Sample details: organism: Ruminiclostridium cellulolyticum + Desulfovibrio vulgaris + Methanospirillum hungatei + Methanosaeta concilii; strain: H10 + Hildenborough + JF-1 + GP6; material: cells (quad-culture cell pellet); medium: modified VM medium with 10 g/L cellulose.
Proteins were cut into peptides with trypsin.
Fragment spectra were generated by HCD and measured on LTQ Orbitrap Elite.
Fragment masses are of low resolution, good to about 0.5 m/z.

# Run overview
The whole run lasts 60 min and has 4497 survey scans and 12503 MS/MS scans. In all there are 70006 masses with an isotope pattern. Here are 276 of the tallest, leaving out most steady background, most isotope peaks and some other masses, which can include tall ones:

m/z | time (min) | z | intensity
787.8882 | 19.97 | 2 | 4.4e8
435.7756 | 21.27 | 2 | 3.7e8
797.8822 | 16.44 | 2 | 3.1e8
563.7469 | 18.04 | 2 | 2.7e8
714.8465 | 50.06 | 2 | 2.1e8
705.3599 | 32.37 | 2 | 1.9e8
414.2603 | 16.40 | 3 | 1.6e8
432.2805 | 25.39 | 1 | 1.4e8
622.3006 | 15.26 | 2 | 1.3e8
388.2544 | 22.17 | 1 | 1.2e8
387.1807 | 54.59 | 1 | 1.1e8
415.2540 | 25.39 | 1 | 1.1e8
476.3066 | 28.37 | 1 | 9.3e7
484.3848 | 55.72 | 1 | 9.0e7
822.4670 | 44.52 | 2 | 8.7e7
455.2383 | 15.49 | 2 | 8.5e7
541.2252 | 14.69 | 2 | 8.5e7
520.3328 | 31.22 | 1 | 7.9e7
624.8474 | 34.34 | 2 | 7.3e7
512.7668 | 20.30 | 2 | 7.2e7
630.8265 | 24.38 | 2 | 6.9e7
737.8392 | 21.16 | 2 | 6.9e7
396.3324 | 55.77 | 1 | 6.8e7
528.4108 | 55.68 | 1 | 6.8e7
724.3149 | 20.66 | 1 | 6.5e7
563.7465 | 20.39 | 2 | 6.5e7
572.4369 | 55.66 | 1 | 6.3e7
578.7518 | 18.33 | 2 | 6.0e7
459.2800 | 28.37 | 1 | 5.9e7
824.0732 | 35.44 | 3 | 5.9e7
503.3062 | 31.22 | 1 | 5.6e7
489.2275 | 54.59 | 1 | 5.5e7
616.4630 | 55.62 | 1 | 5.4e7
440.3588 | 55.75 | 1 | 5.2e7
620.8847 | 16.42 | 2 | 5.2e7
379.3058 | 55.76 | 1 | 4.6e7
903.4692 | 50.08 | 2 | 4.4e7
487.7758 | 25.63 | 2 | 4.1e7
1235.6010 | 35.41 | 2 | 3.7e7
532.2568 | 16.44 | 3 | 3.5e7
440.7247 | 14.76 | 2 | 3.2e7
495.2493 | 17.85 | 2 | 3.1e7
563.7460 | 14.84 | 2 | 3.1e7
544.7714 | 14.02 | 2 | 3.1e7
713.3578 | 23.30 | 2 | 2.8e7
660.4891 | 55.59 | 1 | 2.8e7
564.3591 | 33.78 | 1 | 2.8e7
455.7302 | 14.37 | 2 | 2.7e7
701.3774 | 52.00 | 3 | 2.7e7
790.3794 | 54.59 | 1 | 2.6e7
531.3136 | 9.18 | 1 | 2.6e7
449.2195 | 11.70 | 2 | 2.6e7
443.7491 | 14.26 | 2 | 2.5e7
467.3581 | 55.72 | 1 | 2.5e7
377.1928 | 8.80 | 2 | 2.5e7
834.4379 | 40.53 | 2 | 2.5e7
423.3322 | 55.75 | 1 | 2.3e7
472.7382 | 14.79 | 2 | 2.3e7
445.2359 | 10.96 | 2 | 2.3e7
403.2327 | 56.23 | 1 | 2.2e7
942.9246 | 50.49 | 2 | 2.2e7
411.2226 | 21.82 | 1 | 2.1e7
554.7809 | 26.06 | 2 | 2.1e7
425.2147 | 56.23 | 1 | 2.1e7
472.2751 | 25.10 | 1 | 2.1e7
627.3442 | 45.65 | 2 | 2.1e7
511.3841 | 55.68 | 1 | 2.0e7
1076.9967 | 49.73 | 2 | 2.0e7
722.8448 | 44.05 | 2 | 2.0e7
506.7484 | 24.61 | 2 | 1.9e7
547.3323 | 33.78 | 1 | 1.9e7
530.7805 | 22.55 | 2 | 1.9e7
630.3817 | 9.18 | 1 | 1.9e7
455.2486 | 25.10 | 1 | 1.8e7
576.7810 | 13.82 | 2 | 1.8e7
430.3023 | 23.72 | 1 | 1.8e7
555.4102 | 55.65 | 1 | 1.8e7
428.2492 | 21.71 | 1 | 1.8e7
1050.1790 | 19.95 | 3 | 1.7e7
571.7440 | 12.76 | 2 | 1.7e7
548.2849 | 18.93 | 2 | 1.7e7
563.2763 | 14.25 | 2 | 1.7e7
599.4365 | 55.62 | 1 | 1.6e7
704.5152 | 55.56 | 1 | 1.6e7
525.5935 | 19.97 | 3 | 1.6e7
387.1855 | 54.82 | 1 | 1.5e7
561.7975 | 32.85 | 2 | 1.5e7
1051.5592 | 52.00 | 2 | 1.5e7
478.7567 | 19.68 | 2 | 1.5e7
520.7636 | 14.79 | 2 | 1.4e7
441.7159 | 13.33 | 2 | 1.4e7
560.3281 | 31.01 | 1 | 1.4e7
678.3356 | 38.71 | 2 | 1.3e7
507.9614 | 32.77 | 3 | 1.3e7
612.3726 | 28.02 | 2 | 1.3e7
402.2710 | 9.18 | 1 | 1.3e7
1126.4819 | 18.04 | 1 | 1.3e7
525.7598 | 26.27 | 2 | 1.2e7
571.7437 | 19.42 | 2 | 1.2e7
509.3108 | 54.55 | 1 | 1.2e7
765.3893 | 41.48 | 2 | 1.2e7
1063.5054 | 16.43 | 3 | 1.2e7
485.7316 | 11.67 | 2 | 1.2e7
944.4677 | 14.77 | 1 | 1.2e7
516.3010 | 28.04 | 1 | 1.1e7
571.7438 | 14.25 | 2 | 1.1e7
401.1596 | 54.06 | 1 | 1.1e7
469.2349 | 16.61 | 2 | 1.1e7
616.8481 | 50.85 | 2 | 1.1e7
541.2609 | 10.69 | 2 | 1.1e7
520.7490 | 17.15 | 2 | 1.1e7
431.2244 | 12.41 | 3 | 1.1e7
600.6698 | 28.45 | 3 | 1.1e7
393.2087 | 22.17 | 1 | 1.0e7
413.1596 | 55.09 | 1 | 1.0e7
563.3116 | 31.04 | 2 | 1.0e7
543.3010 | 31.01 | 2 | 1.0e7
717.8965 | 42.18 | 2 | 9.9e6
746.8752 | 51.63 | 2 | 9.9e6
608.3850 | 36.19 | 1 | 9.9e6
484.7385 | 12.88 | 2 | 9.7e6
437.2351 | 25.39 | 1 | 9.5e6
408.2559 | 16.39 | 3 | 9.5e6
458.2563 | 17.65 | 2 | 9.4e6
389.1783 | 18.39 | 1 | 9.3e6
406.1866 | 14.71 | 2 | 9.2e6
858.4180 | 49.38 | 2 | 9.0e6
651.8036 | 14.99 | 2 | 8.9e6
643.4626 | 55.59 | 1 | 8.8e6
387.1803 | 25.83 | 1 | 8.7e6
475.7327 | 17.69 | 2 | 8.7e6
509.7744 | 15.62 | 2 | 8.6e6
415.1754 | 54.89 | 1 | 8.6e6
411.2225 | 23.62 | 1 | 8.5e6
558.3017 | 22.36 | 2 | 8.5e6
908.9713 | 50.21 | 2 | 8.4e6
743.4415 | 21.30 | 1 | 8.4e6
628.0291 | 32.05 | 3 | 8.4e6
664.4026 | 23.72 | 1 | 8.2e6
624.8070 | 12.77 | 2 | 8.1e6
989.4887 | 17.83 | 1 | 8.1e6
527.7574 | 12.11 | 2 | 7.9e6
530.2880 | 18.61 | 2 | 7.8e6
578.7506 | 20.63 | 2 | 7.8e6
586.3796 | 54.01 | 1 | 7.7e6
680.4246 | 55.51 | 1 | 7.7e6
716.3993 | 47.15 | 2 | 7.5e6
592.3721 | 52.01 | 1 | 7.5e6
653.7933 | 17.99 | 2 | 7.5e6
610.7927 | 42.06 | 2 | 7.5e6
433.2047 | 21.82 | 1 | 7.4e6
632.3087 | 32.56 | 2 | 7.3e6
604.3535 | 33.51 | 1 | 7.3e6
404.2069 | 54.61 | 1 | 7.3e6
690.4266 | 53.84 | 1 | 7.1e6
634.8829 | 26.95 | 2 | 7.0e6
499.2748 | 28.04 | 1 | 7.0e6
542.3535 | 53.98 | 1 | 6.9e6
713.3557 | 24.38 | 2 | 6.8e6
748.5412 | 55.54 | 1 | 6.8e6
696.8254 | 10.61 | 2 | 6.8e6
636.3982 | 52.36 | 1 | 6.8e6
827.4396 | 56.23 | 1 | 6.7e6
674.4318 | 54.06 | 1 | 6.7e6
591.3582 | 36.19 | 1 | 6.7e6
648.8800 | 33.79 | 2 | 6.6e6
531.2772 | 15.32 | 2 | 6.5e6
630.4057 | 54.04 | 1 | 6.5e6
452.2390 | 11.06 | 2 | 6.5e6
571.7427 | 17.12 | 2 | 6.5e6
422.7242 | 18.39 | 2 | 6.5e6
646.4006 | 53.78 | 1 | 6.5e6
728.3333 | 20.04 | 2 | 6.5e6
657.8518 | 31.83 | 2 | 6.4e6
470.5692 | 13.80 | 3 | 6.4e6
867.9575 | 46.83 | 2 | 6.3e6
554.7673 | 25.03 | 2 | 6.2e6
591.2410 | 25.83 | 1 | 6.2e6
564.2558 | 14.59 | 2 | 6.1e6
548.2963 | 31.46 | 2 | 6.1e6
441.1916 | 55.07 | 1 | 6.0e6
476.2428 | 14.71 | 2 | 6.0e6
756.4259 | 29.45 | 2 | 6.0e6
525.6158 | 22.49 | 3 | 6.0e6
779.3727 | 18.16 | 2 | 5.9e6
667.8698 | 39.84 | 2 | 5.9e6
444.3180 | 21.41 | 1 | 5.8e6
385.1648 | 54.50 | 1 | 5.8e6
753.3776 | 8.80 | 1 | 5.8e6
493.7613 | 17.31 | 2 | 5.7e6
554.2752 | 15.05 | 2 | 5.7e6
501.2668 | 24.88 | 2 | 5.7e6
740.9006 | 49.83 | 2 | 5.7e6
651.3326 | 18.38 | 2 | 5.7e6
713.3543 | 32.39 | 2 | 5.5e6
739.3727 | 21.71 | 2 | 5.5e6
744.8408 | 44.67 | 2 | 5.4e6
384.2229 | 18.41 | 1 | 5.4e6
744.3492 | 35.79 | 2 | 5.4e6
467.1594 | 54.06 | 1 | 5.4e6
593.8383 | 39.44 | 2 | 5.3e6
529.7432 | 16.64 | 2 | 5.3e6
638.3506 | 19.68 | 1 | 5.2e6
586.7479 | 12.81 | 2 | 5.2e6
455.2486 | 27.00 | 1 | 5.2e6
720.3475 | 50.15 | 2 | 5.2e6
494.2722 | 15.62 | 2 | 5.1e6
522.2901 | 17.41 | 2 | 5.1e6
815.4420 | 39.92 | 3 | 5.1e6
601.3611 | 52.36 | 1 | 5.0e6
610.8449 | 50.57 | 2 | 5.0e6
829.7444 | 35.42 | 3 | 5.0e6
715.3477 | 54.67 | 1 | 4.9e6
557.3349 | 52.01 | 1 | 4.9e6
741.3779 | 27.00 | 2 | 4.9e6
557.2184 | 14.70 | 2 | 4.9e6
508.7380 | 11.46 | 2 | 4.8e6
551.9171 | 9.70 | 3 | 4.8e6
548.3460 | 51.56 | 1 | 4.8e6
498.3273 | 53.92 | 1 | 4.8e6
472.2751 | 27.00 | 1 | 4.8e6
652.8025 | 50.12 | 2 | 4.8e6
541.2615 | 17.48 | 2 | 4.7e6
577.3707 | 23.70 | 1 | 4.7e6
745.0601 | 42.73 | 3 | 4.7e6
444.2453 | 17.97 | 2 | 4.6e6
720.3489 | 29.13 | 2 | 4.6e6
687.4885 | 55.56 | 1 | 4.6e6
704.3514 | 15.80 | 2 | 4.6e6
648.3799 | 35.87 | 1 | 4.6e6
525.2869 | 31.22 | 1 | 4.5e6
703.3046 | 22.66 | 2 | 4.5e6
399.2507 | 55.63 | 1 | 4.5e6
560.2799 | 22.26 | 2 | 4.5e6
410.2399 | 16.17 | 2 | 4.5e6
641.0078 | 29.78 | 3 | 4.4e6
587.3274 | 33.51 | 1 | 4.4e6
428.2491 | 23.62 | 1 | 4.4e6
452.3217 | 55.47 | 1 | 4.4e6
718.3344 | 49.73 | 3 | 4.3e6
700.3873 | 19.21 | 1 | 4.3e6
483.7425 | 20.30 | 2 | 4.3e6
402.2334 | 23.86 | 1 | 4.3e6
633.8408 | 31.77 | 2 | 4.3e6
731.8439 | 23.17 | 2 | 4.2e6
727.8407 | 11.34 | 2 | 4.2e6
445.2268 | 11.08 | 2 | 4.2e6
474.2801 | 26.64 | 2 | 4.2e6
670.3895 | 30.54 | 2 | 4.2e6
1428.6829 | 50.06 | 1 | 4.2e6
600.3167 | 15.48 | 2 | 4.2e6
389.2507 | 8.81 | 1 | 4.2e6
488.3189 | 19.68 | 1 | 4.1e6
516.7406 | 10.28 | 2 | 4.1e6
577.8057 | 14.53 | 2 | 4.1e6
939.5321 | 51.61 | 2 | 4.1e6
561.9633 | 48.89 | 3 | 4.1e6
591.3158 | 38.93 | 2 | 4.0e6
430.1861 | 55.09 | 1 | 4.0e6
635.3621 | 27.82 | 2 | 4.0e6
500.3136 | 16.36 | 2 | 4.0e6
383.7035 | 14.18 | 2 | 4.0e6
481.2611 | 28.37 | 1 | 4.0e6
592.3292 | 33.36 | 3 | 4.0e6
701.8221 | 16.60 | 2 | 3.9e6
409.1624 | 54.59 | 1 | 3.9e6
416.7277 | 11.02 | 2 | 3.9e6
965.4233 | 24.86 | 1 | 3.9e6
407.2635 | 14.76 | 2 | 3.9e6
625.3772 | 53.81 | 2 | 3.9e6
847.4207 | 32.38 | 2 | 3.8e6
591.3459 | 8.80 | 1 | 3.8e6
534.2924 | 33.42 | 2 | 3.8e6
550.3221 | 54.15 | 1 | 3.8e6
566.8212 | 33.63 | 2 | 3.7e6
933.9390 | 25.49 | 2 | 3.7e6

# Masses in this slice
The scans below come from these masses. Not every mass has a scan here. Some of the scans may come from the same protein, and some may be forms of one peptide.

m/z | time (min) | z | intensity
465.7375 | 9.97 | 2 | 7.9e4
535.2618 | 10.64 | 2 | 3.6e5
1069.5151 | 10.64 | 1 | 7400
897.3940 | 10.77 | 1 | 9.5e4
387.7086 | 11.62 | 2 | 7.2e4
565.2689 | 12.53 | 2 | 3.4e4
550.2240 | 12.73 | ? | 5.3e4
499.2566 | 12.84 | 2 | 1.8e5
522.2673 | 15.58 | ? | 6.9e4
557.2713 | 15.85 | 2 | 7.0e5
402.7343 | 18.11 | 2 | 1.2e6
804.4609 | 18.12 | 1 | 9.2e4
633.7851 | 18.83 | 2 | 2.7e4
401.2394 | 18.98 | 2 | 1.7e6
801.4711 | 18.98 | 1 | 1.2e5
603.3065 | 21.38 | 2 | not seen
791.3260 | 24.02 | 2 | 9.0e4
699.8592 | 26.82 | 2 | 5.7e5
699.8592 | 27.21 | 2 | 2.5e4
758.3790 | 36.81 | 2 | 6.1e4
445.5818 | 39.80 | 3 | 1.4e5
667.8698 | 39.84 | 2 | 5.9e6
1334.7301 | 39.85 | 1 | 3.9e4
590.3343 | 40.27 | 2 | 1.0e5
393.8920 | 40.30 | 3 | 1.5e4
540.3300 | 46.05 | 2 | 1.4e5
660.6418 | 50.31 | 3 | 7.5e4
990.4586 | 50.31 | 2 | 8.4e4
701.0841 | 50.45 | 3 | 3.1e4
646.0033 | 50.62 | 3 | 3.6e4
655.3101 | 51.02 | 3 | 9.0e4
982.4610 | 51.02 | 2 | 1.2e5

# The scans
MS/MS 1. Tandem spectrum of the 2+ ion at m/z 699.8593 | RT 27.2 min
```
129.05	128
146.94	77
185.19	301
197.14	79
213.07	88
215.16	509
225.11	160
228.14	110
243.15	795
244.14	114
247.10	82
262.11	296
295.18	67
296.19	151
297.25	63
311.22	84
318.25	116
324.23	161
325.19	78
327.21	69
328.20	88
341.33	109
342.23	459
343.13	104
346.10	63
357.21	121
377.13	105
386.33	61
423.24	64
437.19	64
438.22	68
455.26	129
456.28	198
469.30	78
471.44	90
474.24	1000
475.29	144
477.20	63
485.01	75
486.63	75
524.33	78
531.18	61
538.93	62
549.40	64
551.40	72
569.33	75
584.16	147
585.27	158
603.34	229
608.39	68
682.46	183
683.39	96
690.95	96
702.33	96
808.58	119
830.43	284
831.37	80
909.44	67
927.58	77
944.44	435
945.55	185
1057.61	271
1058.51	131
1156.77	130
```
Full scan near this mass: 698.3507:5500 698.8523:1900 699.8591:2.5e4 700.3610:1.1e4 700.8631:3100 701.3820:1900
Possible peptides: {"ELVINGAVEPDDK": "99%"}
From: Transcriptional regulator, GntR family (Ccel_2604, B8I6U0)
Interpreted peaks:
y4 474.24
b2 243.15
a2 215.16
b3 342.23
y9 944.44
y2 262.11
y8 830.43
y10 1057.61
y5 603.34
y4-18 456.28
y9+i 945.55
b3-18 324.23
b2-18 225.11
y5-18 585.27
y4+i 475.29
y10+i 1058.51
b4 455.26
y1-18 129.05
y3 377.13
y6 702.33
parent-18(2+) 690.95
y8+i 831.37
b5 569.33
b5-18 551.40
b6-18 608.39
b4-18 437.19

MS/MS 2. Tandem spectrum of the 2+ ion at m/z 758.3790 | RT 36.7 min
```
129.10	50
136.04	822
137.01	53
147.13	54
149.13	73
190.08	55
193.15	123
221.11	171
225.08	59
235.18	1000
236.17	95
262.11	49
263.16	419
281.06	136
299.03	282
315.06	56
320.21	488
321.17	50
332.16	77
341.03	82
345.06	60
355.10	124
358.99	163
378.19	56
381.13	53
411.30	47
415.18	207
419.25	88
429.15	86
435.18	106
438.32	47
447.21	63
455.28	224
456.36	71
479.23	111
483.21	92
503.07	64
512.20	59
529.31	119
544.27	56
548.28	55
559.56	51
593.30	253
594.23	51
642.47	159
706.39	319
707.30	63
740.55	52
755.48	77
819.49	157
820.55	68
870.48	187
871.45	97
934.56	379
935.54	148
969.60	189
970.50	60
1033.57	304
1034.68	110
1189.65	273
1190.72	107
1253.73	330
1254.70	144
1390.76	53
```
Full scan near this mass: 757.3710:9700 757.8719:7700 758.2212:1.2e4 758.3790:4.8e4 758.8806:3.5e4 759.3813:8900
Possible peptides: {"YVGYVDIINM(+15.99)NAK": "99%"}
From: Elongation factor G (Ccel_2879, B8I873)
Interpreted peaks:
a2 235.18
b3 320.21
b2 263.16
y8 934.56
y11 1253.73
y6 706.39
y9 1033.57
y5 593.30
a4 455.28
y7 819.49
y8+i 935.54
y11+i 1254.70
y4 479.23
y9+i 1034.68
b4 483.21
y3 332.16
y7+i 820.55
y6+i 707.30
y1 147.13
y5+i 594.23
y1-18 129.10

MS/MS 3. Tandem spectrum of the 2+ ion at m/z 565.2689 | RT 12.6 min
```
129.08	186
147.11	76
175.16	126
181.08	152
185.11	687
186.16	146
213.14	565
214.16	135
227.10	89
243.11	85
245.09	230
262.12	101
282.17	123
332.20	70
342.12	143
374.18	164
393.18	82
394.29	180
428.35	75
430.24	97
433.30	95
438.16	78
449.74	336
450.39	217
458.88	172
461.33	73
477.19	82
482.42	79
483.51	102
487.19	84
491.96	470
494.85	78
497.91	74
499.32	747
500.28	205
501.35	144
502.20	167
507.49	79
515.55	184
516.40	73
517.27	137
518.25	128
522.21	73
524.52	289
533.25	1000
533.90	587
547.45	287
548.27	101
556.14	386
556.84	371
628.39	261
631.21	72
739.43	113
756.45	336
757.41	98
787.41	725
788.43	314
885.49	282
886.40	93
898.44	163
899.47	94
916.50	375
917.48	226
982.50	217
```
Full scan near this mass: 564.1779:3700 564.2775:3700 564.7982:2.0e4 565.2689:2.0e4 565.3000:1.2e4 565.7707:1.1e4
Possible peptides: {"M(+15.99)PEQEPNIR": "99%"}
From: Glutamate synthase (NADPH), homotetrameric (Ccel_2545, B8I6A8)
Interpreted peaks:
y4 499.32
y8(2+) 491.96
parent-18(2+) 556.14
y6 756.45
y7 885.49
y5 628.39
b2 245.09
y8 982.50
y4+i 500.28
b4 502.20
b3 374.18
y1 175.16
y6-17 739.43
y6+i 757.41
y7+i 886.40
b2-18 227.10
y4-17 482.42
b5 631.21

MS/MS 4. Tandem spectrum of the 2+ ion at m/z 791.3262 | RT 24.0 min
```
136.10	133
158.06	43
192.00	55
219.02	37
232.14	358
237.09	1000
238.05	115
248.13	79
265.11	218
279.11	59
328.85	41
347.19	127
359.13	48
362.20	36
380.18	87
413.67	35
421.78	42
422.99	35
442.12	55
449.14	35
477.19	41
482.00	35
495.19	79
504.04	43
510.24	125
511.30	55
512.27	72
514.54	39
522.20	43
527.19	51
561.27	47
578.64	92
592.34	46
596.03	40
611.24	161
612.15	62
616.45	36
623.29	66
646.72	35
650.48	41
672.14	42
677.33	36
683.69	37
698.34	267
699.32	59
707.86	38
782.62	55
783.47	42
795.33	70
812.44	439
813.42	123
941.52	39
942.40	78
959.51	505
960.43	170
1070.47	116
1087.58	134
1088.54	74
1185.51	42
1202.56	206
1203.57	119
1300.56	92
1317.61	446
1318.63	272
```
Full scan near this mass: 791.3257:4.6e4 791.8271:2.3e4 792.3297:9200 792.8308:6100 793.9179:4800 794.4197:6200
Possible peptides: {"TYDDQFNSTYDGR": "99%"}
From: Uncharacterized protein (Ccel_1758, B8I2W6)
Interpreted peaks:
a2 237.09
y8 959.51
y11 1317.61
y7 812.44
y2 232.14
y11+i 1318.63
y6 698.34
b2 265.11
y10 1202.56
y8+i 960.43
y5 611.24
y9 1087.58
imm. Y 136.10
y3 347.19
y4 510.24
y7+i 813.42
y10+i 1203.57
y9-17 1070.47
y11-17 1300.56
b3 380.18
b4 495.19
b2-17 248.13
y8-17 942.40
y9+i 1088.54
y7-17 795.33
b5 623.29
y5+i 612.15
y6+i 699.32
y4+i 511.30
y1-17 158.06
y10-17 1185.51
b4-18 477.19
y8-18 941.52
b3-18 362.20

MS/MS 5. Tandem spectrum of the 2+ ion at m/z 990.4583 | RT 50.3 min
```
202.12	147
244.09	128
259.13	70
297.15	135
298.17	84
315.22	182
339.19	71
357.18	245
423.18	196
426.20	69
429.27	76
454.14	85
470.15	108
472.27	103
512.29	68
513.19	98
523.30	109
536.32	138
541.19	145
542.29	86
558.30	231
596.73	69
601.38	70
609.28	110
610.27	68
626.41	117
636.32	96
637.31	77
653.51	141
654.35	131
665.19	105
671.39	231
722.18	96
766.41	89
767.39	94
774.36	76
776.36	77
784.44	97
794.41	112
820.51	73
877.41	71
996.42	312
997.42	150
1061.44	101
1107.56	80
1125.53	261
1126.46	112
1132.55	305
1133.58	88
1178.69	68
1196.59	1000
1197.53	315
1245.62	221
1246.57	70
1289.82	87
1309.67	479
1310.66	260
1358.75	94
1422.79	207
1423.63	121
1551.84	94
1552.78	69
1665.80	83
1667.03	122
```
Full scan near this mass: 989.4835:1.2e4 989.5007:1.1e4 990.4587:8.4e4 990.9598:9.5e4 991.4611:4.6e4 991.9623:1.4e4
Possible peptides: {"NSLNELIAESDEELM(+15.99)EK": "99%"}
From: Elongation factor G (Ccel_2879, B8I873)
Interpreted peaks:
y10 1196.59
y11 1309.67
y10+i 1197.53
y8 996.42
y9 1125.53
y11+i 1310.66
b5 558.30
b6 671.39
y12 1422.79
y3 423.18
b3 315.22
y8+i 997.42
b2 202.12
b5-17 541.19
b6-18 653.51
y4 536.32
b3-18 297.15
y12+i 1423.63
y6 794.41
y9+i 1126.46
b7 784.44
y13 1551.84
b7-17 767.39
b7-18 766.41
y14 1665.80
y9-18 1107.56
b4 429.27
y2-17 259.13
y13+i 1552.78
y10-18 1178.69

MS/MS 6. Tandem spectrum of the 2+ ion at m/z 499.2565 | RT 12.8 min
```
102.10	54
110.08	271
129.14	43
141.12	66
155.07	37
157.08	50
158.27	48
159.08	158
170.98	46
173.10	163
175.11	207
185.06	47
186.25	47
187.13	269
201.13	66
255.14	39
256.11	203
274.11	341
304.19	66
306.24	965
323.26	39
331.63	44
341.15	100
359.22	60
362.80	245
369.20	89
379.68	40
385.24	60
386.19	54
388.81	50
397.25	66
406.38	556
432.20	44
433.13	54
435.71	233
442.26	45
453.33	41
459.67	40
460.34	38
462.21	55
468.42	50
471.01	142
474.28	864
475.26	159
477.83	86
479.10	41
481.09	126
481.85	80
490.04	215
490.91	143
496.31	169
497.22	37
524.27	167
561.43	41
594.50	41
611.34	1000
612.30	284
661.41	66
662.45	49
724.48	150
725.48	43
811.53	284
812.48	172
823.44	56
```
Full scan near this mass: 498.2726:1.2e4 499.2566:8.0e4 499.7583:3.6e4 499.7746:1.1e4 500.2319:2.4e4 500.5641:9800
Possible peptides: {"GESIHGLER": "99%"}
From: Aspartate--tRNA ligase (aspS, B8I3F1)
Interpreted peaks:
y5 611.34
y5(2+) 306.24
y4 474.28
y7(2+) 406.38
b3 274.11
y7 811.53
y5+i 612.30
imm. H 110.08
b2 187.13
y6(2+) 362.80
y1 175.11
b3-18 256.11
y7+i 812.48
a5 496.31
b5 524.27
y4+i 475.26
a2 159.08
y6 724.48
y8(2+) 471.01
b4-18 369.20
y2 304.19
a4 359.22
b8 823.44
y1-18 157.08
y6+i 725.48

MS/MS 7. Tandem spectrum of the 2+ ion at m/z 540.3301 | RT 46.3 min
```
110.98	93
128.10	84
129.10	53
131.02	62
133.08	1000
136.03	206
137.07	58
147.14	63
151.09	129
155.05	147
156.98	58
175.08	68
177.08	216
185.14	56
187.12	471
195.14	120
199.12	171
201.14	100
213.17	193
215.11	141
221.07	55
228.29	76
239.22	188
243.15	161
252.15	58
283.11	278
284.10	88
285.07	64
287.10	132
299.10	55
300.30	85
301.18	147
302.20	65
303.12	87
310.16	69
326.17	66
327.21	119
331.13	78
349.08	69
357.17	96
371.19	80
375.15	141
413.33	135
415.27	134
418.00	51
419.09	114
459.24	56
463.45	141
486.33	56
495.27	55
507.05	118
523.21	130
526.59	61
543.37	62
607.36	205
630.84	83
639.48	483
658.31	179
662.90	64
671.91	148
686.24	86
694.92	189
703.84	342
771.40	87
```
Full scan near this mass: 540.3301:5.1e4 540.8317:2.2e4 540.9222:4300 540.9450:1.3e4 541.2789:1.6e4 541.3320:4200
Possible peptides: not identified

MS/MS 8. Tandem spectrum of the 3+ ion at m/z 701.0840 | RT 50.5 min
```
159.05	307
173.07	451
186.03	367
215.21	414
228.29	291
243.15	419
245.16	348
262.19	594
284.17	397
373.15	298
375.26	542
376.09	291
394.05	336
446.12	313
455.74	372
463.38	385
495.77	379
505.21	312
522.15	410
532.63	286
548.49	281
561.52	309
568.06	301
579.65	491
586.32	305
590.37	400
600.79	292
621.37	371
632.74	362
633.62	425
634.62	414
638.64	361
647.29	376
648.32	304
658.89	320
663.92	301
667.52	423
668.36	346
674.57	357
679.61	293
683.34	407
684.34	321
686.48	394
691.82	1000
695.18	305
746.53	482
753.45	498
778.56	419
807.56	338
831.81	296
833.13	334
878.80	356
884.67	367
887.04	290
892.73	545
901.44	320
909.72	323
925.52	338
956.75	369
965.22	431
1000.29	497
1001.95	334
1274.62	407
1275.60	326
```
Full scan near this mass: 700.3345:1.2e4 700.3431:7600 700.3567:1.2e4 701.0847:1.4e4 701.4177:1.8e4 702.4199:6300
Possible peptides: unassigned

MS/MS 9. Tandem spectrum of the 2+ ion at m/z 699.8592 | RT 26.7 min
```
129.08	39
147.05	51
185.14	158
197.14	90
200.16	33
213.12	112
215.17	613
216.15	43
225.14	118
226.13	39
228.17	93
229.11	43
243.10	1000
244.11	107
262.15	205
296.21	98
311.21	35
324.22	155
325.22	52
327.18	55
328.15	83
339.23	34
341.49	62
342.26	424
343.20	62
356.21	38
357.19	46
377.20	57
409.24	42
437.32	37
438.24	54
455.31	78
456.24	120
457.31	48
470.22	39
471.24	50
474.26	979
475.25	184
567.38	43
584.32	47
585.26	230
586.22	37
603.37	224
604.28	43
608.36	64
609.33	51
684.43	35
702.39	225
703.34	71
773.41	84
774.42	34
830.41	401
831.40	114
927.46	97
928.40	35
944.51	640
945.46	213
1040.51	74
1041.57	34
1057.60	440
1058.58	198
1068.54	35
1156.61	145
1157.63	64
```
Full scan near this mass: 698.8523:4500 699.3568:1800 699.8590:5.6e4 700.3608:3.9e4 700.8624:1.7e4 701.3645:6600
Same precursor as scan 1 and at about the same time. Shared peaks include that scan's y2, y3, y4, y5, y6, y8, y9 and y10.
Possible peptides: {"ELVINGAVEPDDK": "99%"}
From: Transcriptional regulator, GntR family (Ccel_2604, B8I6U0)
Interpreted peaks:
b2 243.10
y4 474.26
y9 944.51
a2 215.17
y10 1057.60
b3 342.26
y8 830.41
y5-18 585.26
y6 702.39
y5 603.37
y9+i 945.46
y2 262.15
y10+i 1058.58
y4+i 475.25
b3-18 324.22
y11 1156.61
y4-18 456.24
b2-18 225.14
y8+i 831.40
y9-17 927.46
y7 773.41
b4 455.31
y10-17 1040.51
y6+i 703.34
b6-18 608.36
y11+i 1157.63
y3 377.20
y1 147.05
y5+i 604.28
y1-18 129.08
b4-18 437.32
y6-18 684.43
y9-17+i 928.40
y10-17+i 1041.57
y7+i 774.42

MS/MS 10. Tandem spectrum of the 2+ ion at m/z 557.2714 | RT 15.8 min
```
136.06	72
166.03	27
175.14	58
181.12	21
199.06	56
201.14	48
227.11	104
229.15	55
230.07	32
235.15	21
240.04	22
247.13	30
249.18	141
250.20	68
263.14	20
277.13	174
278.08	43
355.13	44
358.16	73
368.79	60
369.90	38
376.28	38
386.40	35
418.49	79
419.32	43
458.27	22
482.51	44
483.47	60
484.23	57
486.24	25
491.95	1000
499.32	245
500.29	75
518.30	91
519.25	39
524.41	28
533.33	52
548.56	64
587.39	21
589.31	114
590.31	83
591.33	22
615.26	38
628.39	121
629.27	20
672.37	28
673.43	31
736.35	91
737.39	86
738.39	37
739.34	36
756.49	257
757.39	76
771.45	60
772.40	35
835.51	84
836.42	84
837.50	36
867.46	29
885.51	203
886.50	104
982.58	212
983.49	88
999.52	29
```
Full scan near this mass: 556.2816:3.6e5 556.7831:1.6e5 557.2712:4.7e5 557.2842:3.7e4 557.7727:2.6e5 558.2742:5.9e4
Against scan 3, this peptide measures about 16.00 Da lighter. The peaks in common include scan 3's y1, y4, y5, y6, y7, y8 and y8(2+). Shifted by that mass: scan 3's b2 to 229.15, b3 to 358.16, b4 to 486.24, b5 to 615.26.
Possible peptides: {"MPEQEPNIR": "99%"}
From: Glutamate synthase (NADPH), homotetrameric (Ccel_2545, B8I6A8)
Interpreted peaks:
y8(2+) 491.95
y6 756.49
y4 499.32
y8 982.58
y7 885.51
y5 628.39
y7+i 886.50
y8+i 983.49
y6+i 757.39
y4+i 500.29
b3 358.16
y1 175.14
b2 229.15
a2 201.14
b5 615.26
y7-18 867.46
b4 486.24
a4 458.27
y5+i 629.27

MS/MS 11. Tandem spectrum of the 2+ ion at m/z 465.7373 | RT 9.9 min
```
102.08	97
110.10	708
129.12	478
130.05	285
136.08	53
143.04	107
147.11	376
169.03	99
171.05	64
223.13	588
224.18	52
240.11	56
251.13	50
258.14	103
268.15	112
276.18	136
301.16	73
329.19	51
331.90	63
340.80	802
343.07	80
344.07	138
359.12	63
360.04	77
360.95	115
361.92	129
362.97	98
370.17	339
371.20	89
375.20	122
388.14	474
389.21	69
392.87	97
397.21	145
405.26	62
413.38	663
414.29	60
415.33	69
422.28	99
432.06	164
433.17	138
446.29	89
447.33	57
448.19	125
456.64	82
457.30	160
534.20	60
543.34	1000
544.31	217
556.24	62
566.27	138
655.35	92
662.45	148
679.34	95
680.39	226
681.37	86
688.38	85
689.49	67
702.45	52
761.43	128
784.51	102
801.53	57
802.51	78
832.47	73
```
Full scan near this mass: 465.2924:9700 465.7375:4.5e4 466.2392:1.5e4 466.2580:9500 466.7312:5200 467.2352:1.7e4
Possible peptides: {"SYHPAVEK": "99%"}
From: Elongation factor G (Ccel_2879, B8I873)
Interpreted peaks:
y5 543.34
y6(2+) 340.80
imm. H 110.10
y7-18(2+) 413.38
a2 223.13
y1-18 129.12
b3 388.14
y1 147.11
b3-18 370.17
y6 680.39
y5+i 544.31
y2 276.18
y3 375.20
y2-18 258.14
b7 784.51
y7(2+) 422.28
b7(2+) 392.87
b6 655.35
y4 446.29
b3-18+i 371.20
y6+i 681.37
parent-18(2+) 456.64
b3+i 389.21
b5 556.24
imm. Y 136.08
b2 251.13

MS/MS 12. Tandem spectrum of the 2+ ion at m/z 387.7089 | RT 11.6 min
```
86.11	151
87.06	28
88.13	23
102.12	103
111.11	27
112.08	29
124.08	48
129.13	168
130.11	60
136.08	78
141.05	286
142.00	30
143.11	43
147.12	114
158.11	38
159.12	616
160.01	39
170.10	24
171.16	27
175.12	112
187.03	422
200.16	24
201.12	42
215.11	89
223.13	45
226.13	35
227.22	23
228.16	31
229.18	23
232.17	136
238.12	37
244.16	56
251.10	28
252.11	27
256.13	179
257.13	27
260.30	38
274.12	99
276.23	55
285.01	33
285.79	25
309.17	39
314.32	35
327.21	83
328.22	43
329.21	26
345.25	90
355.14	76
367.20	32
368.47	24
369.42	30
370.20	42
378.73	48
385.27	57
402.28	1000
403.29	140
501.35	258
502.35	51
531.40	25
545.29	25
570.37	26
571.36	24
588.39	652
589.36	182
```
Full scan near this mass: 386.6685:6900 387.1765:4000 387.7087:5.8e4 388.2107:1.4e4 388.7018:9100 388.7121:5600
Possible peptides: {"GESVGIGR": "98%"}
From: Glutamate synthase (NADPH), homotetrameric (Ccel_2545, B8I6A8)
Interpreted peaks:
y4 402.28
y6 588.39
a2 159.12
b2 187.03
y5 501.35
y6+i 589.36
b3-18 256.13
imm. L/I 86.11
y4+i 403.29
y2 232.17
y1 175.12
b3 274.12
y3 345.25
y2-17 215.11
y3-18 327.21
b4-18 355.14
y4-17 385.27
y5+i 502.35
y1-17 158.11
y6-18 570.37

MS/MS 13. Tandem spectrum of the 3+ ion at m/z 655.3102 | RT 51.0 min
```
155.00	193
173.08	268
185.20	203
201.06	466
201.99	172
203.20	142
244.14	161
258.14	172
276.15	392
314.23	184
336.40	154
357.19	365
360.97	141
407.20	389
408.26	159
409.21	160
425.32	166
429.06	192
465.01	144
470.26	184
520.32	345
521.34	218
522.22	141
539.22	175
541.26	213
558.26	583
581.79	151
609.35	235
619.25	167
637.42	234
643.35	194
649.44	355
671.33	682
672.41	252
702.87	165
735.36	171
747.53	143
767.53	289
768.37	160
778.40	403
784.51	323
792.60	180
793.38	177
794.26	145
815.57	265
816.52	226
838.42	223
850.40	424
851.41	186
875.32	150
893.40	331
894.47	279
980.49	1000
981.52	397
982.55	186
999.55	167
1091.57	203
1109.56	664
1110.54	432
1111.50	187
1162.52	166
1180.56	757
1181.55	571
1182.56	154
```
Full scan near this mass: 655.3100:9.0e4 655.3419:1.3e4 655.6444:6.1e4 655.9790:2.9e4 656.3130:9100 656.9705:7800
Against scan 5, the neutral mass is about 15.99 Da lighter. The peaks in common include that scan's b5, b6 and b7. Shifted by that mass: that scan's y3 to 407.20, y4 to 520.32, y6 to 778.40, y8 to 980.49, y9 to 1109.56.
Possible peptides: {"NSLNELIAESDEELMEK": "99%"}
From: Elongation factor G (Ccel_2879, B8I873)
Interpreted peaks:
y8 980.49
y10 1180.56
b6 671.33
y9 1109.56
b5 558.26
y10+i 1181.55
y9+i 1110.54
y6 778.40
y8+i 981.52
y2 276.15
y3 407.20
y4 520.32
y7 893.40
b7 784.51
b6+i 672.41
b5-17 541.26
a6 643.35
y2-18 258.14
y10-18 1162.52
y10-18(2+) 581.79

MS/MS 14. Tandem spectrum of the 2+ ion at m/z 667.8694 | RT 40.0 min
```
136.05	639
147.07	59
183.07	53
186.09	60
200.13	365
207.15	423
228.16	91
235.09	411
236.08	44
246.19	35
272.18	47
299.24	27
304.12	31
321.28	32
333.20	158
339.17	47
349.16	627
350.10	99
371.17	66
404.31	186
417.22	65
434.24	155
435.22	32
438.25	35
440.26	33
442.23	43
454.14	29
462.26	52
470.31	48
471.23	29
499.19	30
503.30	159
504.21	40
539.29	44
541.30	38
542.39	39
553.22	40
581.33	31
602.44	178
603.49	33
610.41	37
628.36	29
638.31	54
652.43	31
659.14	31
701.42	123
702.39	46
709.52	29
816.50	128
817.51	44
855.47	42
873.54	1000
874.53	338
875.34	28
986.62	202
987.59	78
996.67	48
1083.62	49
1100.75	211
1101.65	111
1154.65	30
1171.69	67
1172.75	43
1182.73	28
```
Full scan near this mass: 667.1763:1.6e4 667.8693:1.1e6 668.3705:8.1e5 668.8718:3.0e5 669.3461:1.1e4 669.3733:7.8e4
Possible peptides: {"YANIGDVVVASVK": "99%"}
From: Large ribosomal subunit protein uL14 (rplN, B8I7Y9)
Interpreted peaks:
y9 873.54
b3 349.16
a2 207.15
b2 235.09
y9+i 874.53
y11 1100.75
y10 986.62
y4 404.31
y6 602.44
y5 503.30
y3 333.20
a4 434.24
y8 816.50
y7 701.42
y11+i 1101.65
b3+i 350.10
y2-18 228.16
y10+i 987.59
y1 147.07
b4 462.26
y11-17 1083.62
y7+i 702.39
y8+i 817.51
y9-18 855.47
y5+i 504.21
y2 246.19
y6+i 603.49
a3 321.28
y12-17 1154.65

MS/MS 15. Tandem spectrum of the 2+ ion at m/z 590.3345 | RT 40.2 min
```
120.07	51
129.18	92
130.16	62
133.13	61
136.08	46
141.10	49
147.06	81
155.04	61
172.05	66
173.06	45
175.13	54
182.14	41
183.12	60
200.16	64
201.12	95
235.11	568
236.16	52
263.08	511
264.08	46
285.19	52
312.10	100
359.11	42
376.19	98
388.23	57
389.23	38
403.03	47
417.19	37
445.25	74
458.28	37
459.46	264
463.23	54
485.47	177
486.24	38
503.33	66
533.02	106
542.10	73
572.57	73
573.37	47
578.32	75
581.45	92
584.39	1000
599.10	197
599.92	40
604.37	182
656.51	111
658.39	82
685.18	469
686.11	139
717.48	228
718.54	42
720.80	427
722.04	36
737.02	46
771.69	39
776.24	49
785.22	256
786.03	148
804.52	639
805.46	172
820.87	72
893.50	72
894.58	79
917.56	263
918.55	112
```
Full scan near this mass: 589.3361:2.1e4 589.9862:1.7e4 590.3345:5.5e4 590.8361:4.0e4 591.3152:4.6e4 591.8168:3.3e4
Possible peptides: {"DFLSLTDKIK": "99%"}
From: GerMN domain-containing protein (Ccel_0225, B8I532)
Interpreted peaks:
y7 804.52
a2 235.11
b2 263.08
y8(2+) 459.46
y8 917.56
y6 717.48
y5 604.37
y7+i 805.46
y8+i 918.55
y9(2+) 533.02
b3 376.19
y1-18 129.18
parent-18(2+) 581.45
y1 147.06
b4-18 445.25
y4 503.33
y3 388.23
b4 463.23
imm. F 120.07
y6+i 718.54

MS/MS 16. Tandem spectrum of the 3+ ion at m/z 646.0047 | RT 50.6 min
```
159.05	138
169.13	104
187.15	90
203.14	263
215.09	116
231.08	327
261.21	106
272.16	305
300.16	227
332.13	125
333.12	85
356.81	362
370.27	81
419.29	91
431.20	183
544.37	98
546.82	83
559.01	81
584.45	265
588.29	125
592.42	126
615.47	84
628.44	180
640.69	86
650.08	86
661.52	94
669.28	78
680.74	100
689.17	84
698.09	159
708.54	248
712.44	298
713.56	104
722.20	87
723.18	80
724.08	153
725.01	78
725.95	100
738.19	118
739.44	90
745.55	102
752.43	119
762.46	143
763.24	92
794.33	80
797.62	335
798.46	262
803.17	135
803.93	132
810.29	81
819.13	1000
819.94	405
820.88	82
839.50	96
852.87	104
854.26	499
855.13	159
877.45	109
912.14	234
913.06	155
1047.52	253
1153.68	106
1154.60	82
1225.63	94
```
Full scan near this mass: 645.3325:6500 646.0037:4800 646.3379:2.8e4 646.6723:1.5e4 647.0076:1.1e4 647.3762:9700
Possible peptides: {"LWFERYEEAPAIVANK": "99%"}
From: Elongation factor G (Ccel_2879, B8I873)
Interpreted peaks:
y14(2+) 819.13
y7(2+) 356.81
a2 272.16
y7 712.44
y15(2+) 912.14
b2 300.16
y4 431.20
imm. W 159.05
b13(2+) 803.17
y3 332.13
b6-18 877.45
b8 1153.68
y2 261.21
y7+i 713.56
y13(2+) 745.55
y12(2+) 680.74
y5 544.37
b10(2+) 661.52
a3 419.29
y6 615.47
b8+i 1154.60

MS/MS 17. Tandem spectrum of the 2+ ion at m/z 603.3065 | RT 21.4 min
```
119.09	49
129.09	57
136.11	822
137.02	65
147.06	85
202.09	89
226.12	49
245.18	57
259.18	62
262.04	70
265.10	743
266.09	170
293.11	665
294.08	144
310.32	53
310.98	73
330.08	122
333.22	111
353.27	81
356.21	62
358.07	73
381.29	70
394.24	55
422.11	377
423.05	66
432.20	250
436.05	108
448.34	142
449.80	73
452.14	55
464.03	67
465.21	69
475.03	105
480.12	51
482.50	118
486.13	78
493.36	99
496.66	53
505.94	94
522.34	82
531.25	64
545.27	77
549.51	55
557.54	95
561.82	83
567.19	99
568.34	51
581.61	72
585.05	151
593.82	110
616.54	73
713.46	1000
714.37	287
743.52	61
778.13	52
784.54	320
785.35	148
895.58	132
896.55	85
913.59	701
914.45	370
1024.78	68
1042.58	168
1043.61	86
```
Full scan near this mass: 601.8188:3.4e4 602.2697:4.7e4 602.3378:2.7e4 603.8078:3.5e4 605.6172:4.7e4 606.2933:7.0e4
Possible peptides: {"YEEAPAIVAN(+0.98)K": "99%"}
From: Elongation factor G (Ccel_2879, B8I873)
Interpreted peaks:
y7 713.46
a2 265.10
y9 913.59
b2 293.11
b3 422.11
y9+i 914.45
y8 784.54
y7+i 714.37
y4 432.20
y10 1042.58
y8+i 785.35
y9-18(2+) 448.34
y9-18 895.58
y3 333.22
b4 493.36
y10+i 1043.61
y1 147.06
y5 545.27
y6 616.54
y2 262.04
a4 465.21
b3+i 423.05
y2-17 245.18
y1-18 129.09
a3 394.24

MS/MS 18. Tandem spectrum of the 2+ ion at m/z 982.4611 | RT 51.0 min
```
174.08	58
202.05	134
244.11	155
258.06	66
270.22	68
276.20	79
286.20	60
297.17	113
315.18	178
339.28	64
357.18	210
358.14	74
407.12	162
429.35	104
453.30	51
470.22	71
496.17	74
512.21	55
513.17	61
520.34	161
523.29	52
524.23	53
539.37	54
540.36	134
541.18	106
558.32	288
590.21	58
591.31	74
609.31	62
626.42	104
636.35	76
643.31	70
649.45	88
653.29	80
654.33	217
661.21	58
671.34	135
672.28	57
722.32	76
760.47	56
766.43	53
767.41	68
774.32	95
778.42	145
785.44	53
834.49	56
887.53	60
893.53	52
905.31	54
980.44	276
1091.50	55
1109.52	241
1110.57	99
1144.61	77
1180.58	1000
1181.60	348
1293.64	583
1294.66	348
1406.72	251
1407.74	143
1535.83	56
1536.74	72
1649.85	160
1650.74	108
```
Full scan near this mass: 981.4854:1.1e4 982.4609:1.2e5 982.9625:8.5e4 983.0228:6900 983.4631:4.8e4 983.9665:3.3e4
The same neutral mass as scan 13, in a different charge state and at about the same time. Recurring here: scan 13's y2, y3, y4, y6, y7, y8, y9 and y10.
Possible peptides: {"NSLNELIAESDEELMEK": "99%"}
From: Elongation factor G (Ccel_2879, B8I873)
Interpreted peaks:
y10 1180.58
y11 1293.64
y10+i 1181.60
y11+i 1294.66
b5 558.32
y8 980.44
y12 1406.72
y9 1109.52
b6-17 654.33
b3 315.18
y3 407.12
y4 520.34
y14 1649.85
y6 778.42
y12+i 1407.74
b6 671.34
b2 202.05
b5-18 540.36
b3-18 297.17
y14+i 1650.74
b4 429.35
y9+i 1110.57
y5 649.45
b6-18 653.29
y2 276.20
a6 643.31
b7-17 767.41
a2 174.08
b6+i 672.28
y13 1535.83
y6-18 760.47
y9-18 1091.50
b7-18 766.43
y7 893.53

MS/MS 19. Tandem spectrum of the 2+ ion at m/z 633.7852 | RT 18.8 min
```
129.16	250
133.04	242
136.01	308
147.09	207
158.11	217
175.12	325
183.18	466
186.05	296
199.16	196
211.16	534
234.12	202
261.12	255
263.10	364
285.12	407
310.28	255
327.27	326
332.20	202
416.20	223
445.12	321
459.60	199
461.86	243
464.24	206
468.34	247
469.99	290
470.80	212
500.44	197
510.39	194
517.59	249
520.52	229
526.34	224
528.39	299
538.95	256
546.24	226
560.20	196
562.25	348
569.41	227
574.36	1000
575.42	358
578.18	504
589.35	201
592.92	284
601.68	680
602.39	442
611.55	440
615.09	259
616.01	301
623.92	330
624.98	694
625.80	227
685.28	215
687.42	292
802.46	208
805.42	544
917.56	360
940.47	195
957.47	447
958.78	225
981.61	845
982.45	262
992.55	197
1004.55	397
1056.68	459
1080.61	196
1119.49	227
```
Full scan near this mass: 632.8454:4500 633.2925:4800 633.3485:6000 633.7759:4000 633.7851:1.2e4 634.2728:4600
Possible peptides: {"M(+15.99)DSDDLGTQIR": "99%"}
From: Amino acid adenylation domain protein (Ccel_0965, B8I967)
Interpreted peaks:
y5 574.36
parent-18(2+) 624.98
y9 1004.55
b2 263.10
y8 917.56
y5+i 575.42
y1 175.12
y6 687.42
y10 1119.49
y3 416.20
y1-17 158.11
y7 802.46
b3-18 332.20
y10(2+) 560.20

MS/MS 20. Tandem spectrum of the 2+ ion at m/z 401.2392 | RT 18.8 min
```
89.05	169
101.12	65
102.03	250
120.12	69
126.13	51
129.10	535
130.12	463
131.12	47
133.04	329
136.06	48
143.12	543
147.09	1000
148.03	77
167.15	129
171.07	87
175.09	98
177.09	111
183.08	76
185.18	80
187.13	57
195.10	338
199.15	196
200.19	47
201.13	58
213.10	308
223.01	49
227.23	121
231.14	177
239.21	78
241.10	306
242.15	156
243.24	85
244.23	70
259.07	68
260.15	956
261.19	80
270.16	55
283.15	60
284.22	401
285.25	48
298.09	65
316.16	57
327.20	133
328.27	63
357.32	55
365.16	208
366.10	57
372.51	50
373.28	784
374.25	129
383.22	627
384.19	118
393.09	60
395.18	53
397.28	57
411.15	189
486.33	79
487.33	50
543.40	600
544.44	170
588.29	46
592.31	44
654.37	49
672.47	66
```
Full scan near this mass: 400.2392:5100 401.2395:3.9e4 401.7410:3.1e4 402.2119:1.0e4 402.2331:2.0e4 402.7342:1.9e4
Possible peptides: {"EEGIILK": "85%", "EEGILIK": "5%", "EEGILLK": "5%"}
Mass alone cannot separate the I and L versions.
From: Glutamate synthase (NADPH), homotetrameric (Ccel_2545, B8I6A8)
Interpreted peaks (top candidate):
y1 147.09
y2 260.15
y3 373.28
y5 543.40
y1-18 129.10
b2-18 241.10
a1 102.03
b4-18 411.15
a2 231.14
y5+i 544.44
y3+i 374.25
y4 486.33
b2 259.07
y6 672.47
b3-18 298.09
b3 316.16
y6-18 654.37

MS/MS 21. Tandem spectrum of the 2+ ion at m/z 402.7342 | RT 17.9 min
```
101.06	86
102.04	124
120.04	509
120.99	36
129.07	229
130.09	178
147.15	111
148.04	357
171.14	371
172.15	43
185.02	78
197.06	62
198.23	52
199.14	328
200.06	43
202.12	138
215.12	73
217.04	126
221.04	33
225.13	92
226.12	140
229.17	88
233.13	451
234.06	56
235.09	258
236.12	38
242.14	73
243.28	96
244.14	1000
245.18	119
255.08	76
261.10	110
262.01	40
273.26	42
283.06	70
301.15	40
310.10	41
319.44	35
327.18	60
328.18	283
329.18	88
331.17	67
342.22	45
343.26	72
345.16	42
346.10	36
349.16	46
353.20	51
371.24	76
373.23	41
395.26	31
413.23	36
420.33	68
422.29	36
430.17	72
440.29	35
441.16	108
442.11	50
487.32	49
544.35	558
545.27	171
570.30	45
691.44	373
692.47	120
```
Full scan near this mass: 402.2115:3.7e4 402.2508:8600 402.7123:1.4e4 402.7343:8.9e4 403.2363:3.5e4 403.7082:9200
Possible peptides: {"IFGGSVPK": "99%"}
From: Elongation factor G (Ccel_2879, B8I873)
Interpreted peaks:
y2 or y5(2+) 244.14
y6 544.35
imm. F 120.04
a2 233.13
y7 691.44
y1-18 129.07
y6+i 545.27
y2-18 226.12
y7+i 692.47
y1 147.15
b2 261.10
b2-18 243.28
y3 343.26
y5 487.32
y4-17 413.23

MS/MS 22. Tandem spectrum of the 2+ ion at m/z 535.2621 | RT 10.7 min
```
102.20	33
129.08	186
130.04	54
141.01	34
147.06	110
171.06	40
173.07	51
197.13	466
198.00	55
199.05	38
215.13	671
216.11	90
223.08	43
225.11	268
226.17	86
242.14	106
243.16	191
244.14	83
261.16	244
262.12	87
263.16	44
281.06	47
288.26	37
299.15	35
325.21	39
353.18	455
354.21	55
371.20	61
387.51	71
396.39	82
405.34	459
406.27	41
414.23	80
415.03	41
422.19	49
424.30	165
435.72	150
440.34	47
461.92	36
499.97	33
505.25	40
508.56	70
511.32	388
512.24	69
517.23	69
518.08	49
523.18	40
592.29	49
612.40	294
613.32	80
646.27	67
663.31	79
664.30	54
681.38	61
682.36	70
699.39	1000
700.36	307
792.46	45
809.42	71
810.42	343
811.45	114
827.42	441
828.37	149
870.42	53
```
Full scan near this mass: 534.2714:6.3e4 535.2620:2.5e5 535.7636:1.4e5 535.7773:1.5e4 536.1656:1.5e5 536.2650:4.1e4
Possible peptides: {"ELQSTSYNK": "99%"}
From: GerMN domain-containing protein (Ccel_0225, B8I532)
Interpreted peaks:
y6 699.39
a2 215.13
b3-18 353.18
y7 827.42
y4 511.32
y7-17 810.42
y6+i 700.36
y5 612.40
b2-18 225.11
y2 261.16
b2 243.16
y1-18 129.08
y3 424.30
y7+i 828.37
y7-17+i 811.45
y1 147.06
y5+i 613.32
y7(2+) 414.23
y6-17 682.36
y4+i 512.24
b6 646.27
y6-18 681.38
b3 371.20
b4-18 440.34
b7-17 792.46
a1 102.20

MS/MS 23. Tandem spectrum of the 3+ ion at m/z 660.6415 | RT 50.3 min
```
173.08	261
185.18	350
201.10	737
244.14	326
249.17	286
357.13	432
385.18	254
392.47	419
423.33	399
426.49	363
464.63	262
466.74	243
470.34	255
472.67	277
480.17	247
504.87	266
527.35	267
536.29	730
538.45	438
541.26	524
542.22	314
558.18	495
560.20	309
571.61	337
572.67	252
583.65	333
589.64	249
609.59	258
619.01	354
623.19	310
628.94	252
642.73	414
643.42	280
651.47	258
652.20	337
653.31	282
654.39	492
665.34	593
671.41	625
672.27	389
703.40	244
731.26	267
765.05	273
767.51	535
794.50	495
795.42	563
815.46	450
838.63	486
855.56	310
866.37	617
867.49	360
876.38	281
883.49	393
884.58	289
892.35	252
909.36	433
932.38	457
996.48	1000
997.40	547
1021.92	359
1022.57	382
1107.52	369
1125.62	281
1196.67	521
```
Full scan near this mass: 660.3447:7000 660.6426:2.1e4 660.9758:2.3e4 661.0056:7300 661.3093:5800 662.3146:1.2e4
Same neutral mass as scan 5, in a different charge state and at about the same time. Recurring here: that scan's b5, b6, y3, y4, y6, y8, y9 and y10.
Possible peptides: {"NSLNELIAESDEELM(+15.99)EK": "99%"}
From: Elongation factor G (Ccel_2879, B8I873)
Interpreted peaks:
y8 996.48
y4 536.29
b6 671.41
y5 665.34
y8+i 997.40
y10 1196.67
b5 558.18
y6 794.50
y7 909.36
y3 423.33
b8 855.56
y9 1125.62
a6 643.42
b10-18(2+) 527.35
y7-17 892.35

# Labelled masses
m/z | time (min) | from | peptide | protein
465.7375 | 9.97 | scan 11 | SYHPAVEK | Elongation factor G (B8I873)
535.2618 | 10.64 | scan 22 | ELQSTSYNK | GerMN domain-containing protein (B8I532)
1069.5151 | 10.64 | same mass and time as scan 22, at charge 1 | ELQSTSYNK | GerMN domain-containing protein (B8I532)
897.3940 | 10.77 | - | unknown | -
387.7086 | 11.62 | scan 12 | GESVGIGR | Glutamate synthase (NADPH), homotetrameric (B8I6A8)
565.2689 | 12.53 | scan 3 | M(+15.99)PEQEPNIR | Glutamate synthase (NADPH), homotetrameric (B8I6A8)
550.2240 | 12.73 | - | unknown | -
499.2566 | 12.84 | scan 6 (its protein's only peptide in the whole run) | GESIHGLER | aspS (rests on one peptide)
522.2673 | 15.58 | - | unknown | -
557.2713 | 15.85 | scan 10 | MPEQEPNIR | Glutamate synthase (NADPH), homotetrameric (B8I6A8)
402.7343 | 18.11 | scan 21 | IFGGSVPK | Elongation factor G (B8I873)
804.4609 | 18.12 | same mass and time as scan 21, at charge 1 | IFGGSVPK | Elongation factor G (B8I873)
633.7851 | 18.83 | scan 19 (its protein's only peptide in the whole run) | M(+15.99)DSDDLGTQIR | Amino acid adenylation domain protein (B8I967) (rests on one peptide)
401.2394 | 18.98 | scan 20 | EEGIILK | Glutamate synthase (NADPH), homotetrameric (B8I6A8)
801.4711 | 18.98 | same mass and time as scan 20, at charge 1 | EEGIILK | Glutamate synthase (NADPH), homotetrameric (B8I6A8)
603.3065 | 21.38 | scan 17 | YEEAPAIVAN(+0.98)K | Elongation factor G (B8I873)
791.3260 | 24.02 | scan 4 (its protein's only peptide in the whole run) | TYDDQFNSTYDGR | Uncharacterized protein (B8I2W6) (rests on one peptide)
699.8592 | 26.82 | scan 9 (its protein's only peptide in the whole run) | ELVINGAVEPDDK | Transcriptional regulator, GntR family (B8I6U0) (rests on one peptide)
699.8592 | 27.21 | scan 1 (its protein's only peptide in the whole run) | ELVINGAVEPDDK | Transcriptional regulator, GntR family (B8I6U0) (rests on one peptide)
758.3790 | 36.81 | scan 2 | YVGYVDIINM(+15.99)NAK | Elongation factor G (B8I873)
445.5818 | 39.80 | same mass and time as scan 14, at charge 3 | YANIGDVVVASVK | rplN
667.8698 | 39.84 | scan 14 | YANIGDVVVASVK | rplN
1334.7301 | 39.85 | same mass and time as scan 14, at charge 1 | YANIGDVVVASVK | rplN
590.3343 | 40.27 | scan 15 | DFLSLTDKIK | GerMN domain-containing protein (B8I532)
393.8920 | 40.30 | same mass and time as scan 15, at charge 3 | DFLSLTDKIK | GerMN domain-containing protein (B8I532)
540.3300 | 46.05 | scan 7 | unknown | -
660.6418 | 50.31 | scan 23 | NSLNELIAESDEELM(+15.99)EK | Elongation factor G (B8I873)
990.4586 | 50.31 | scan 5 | NSLNELIAESDEELM(+15.99)EK | Elongation factor G (B8I873)
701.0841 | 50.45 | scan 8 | unknown | -
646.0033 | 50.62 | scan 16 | LWFERYEEAPAIVANK | Elongation factor G (B8I873)
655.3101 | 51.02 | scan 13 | NSLNELIAESDEELMEK | Elongation factor G (B8I873)
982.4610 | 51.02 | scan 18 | NSLNELIAESDEELMEK | Elongation factor G (B8I873)

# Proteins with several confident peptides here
- Scans 2, 5, 11, 13, 16, 17, 18, 21 and 23: 6 peptides of Elongation factor G (Ccel_2879, B8I873). These scans cover residues 171-183, 208-224, 521-536 and 664-679 of its 694 residues.
- Scans 3, 10, 12 and 20: 3 peptides of Glutamate synthase (NADPH), homotetrameric (Ccel_2545, B8I6A8). These scans cover residues 11-19, 109-116 and 330-336 of its 464 residues.
- Scans 15 and 22: 2 peptides of GerMN domain-containing protein (Ccel_0225, B8I532). These scans cover residues 106-124 of its 209 residues.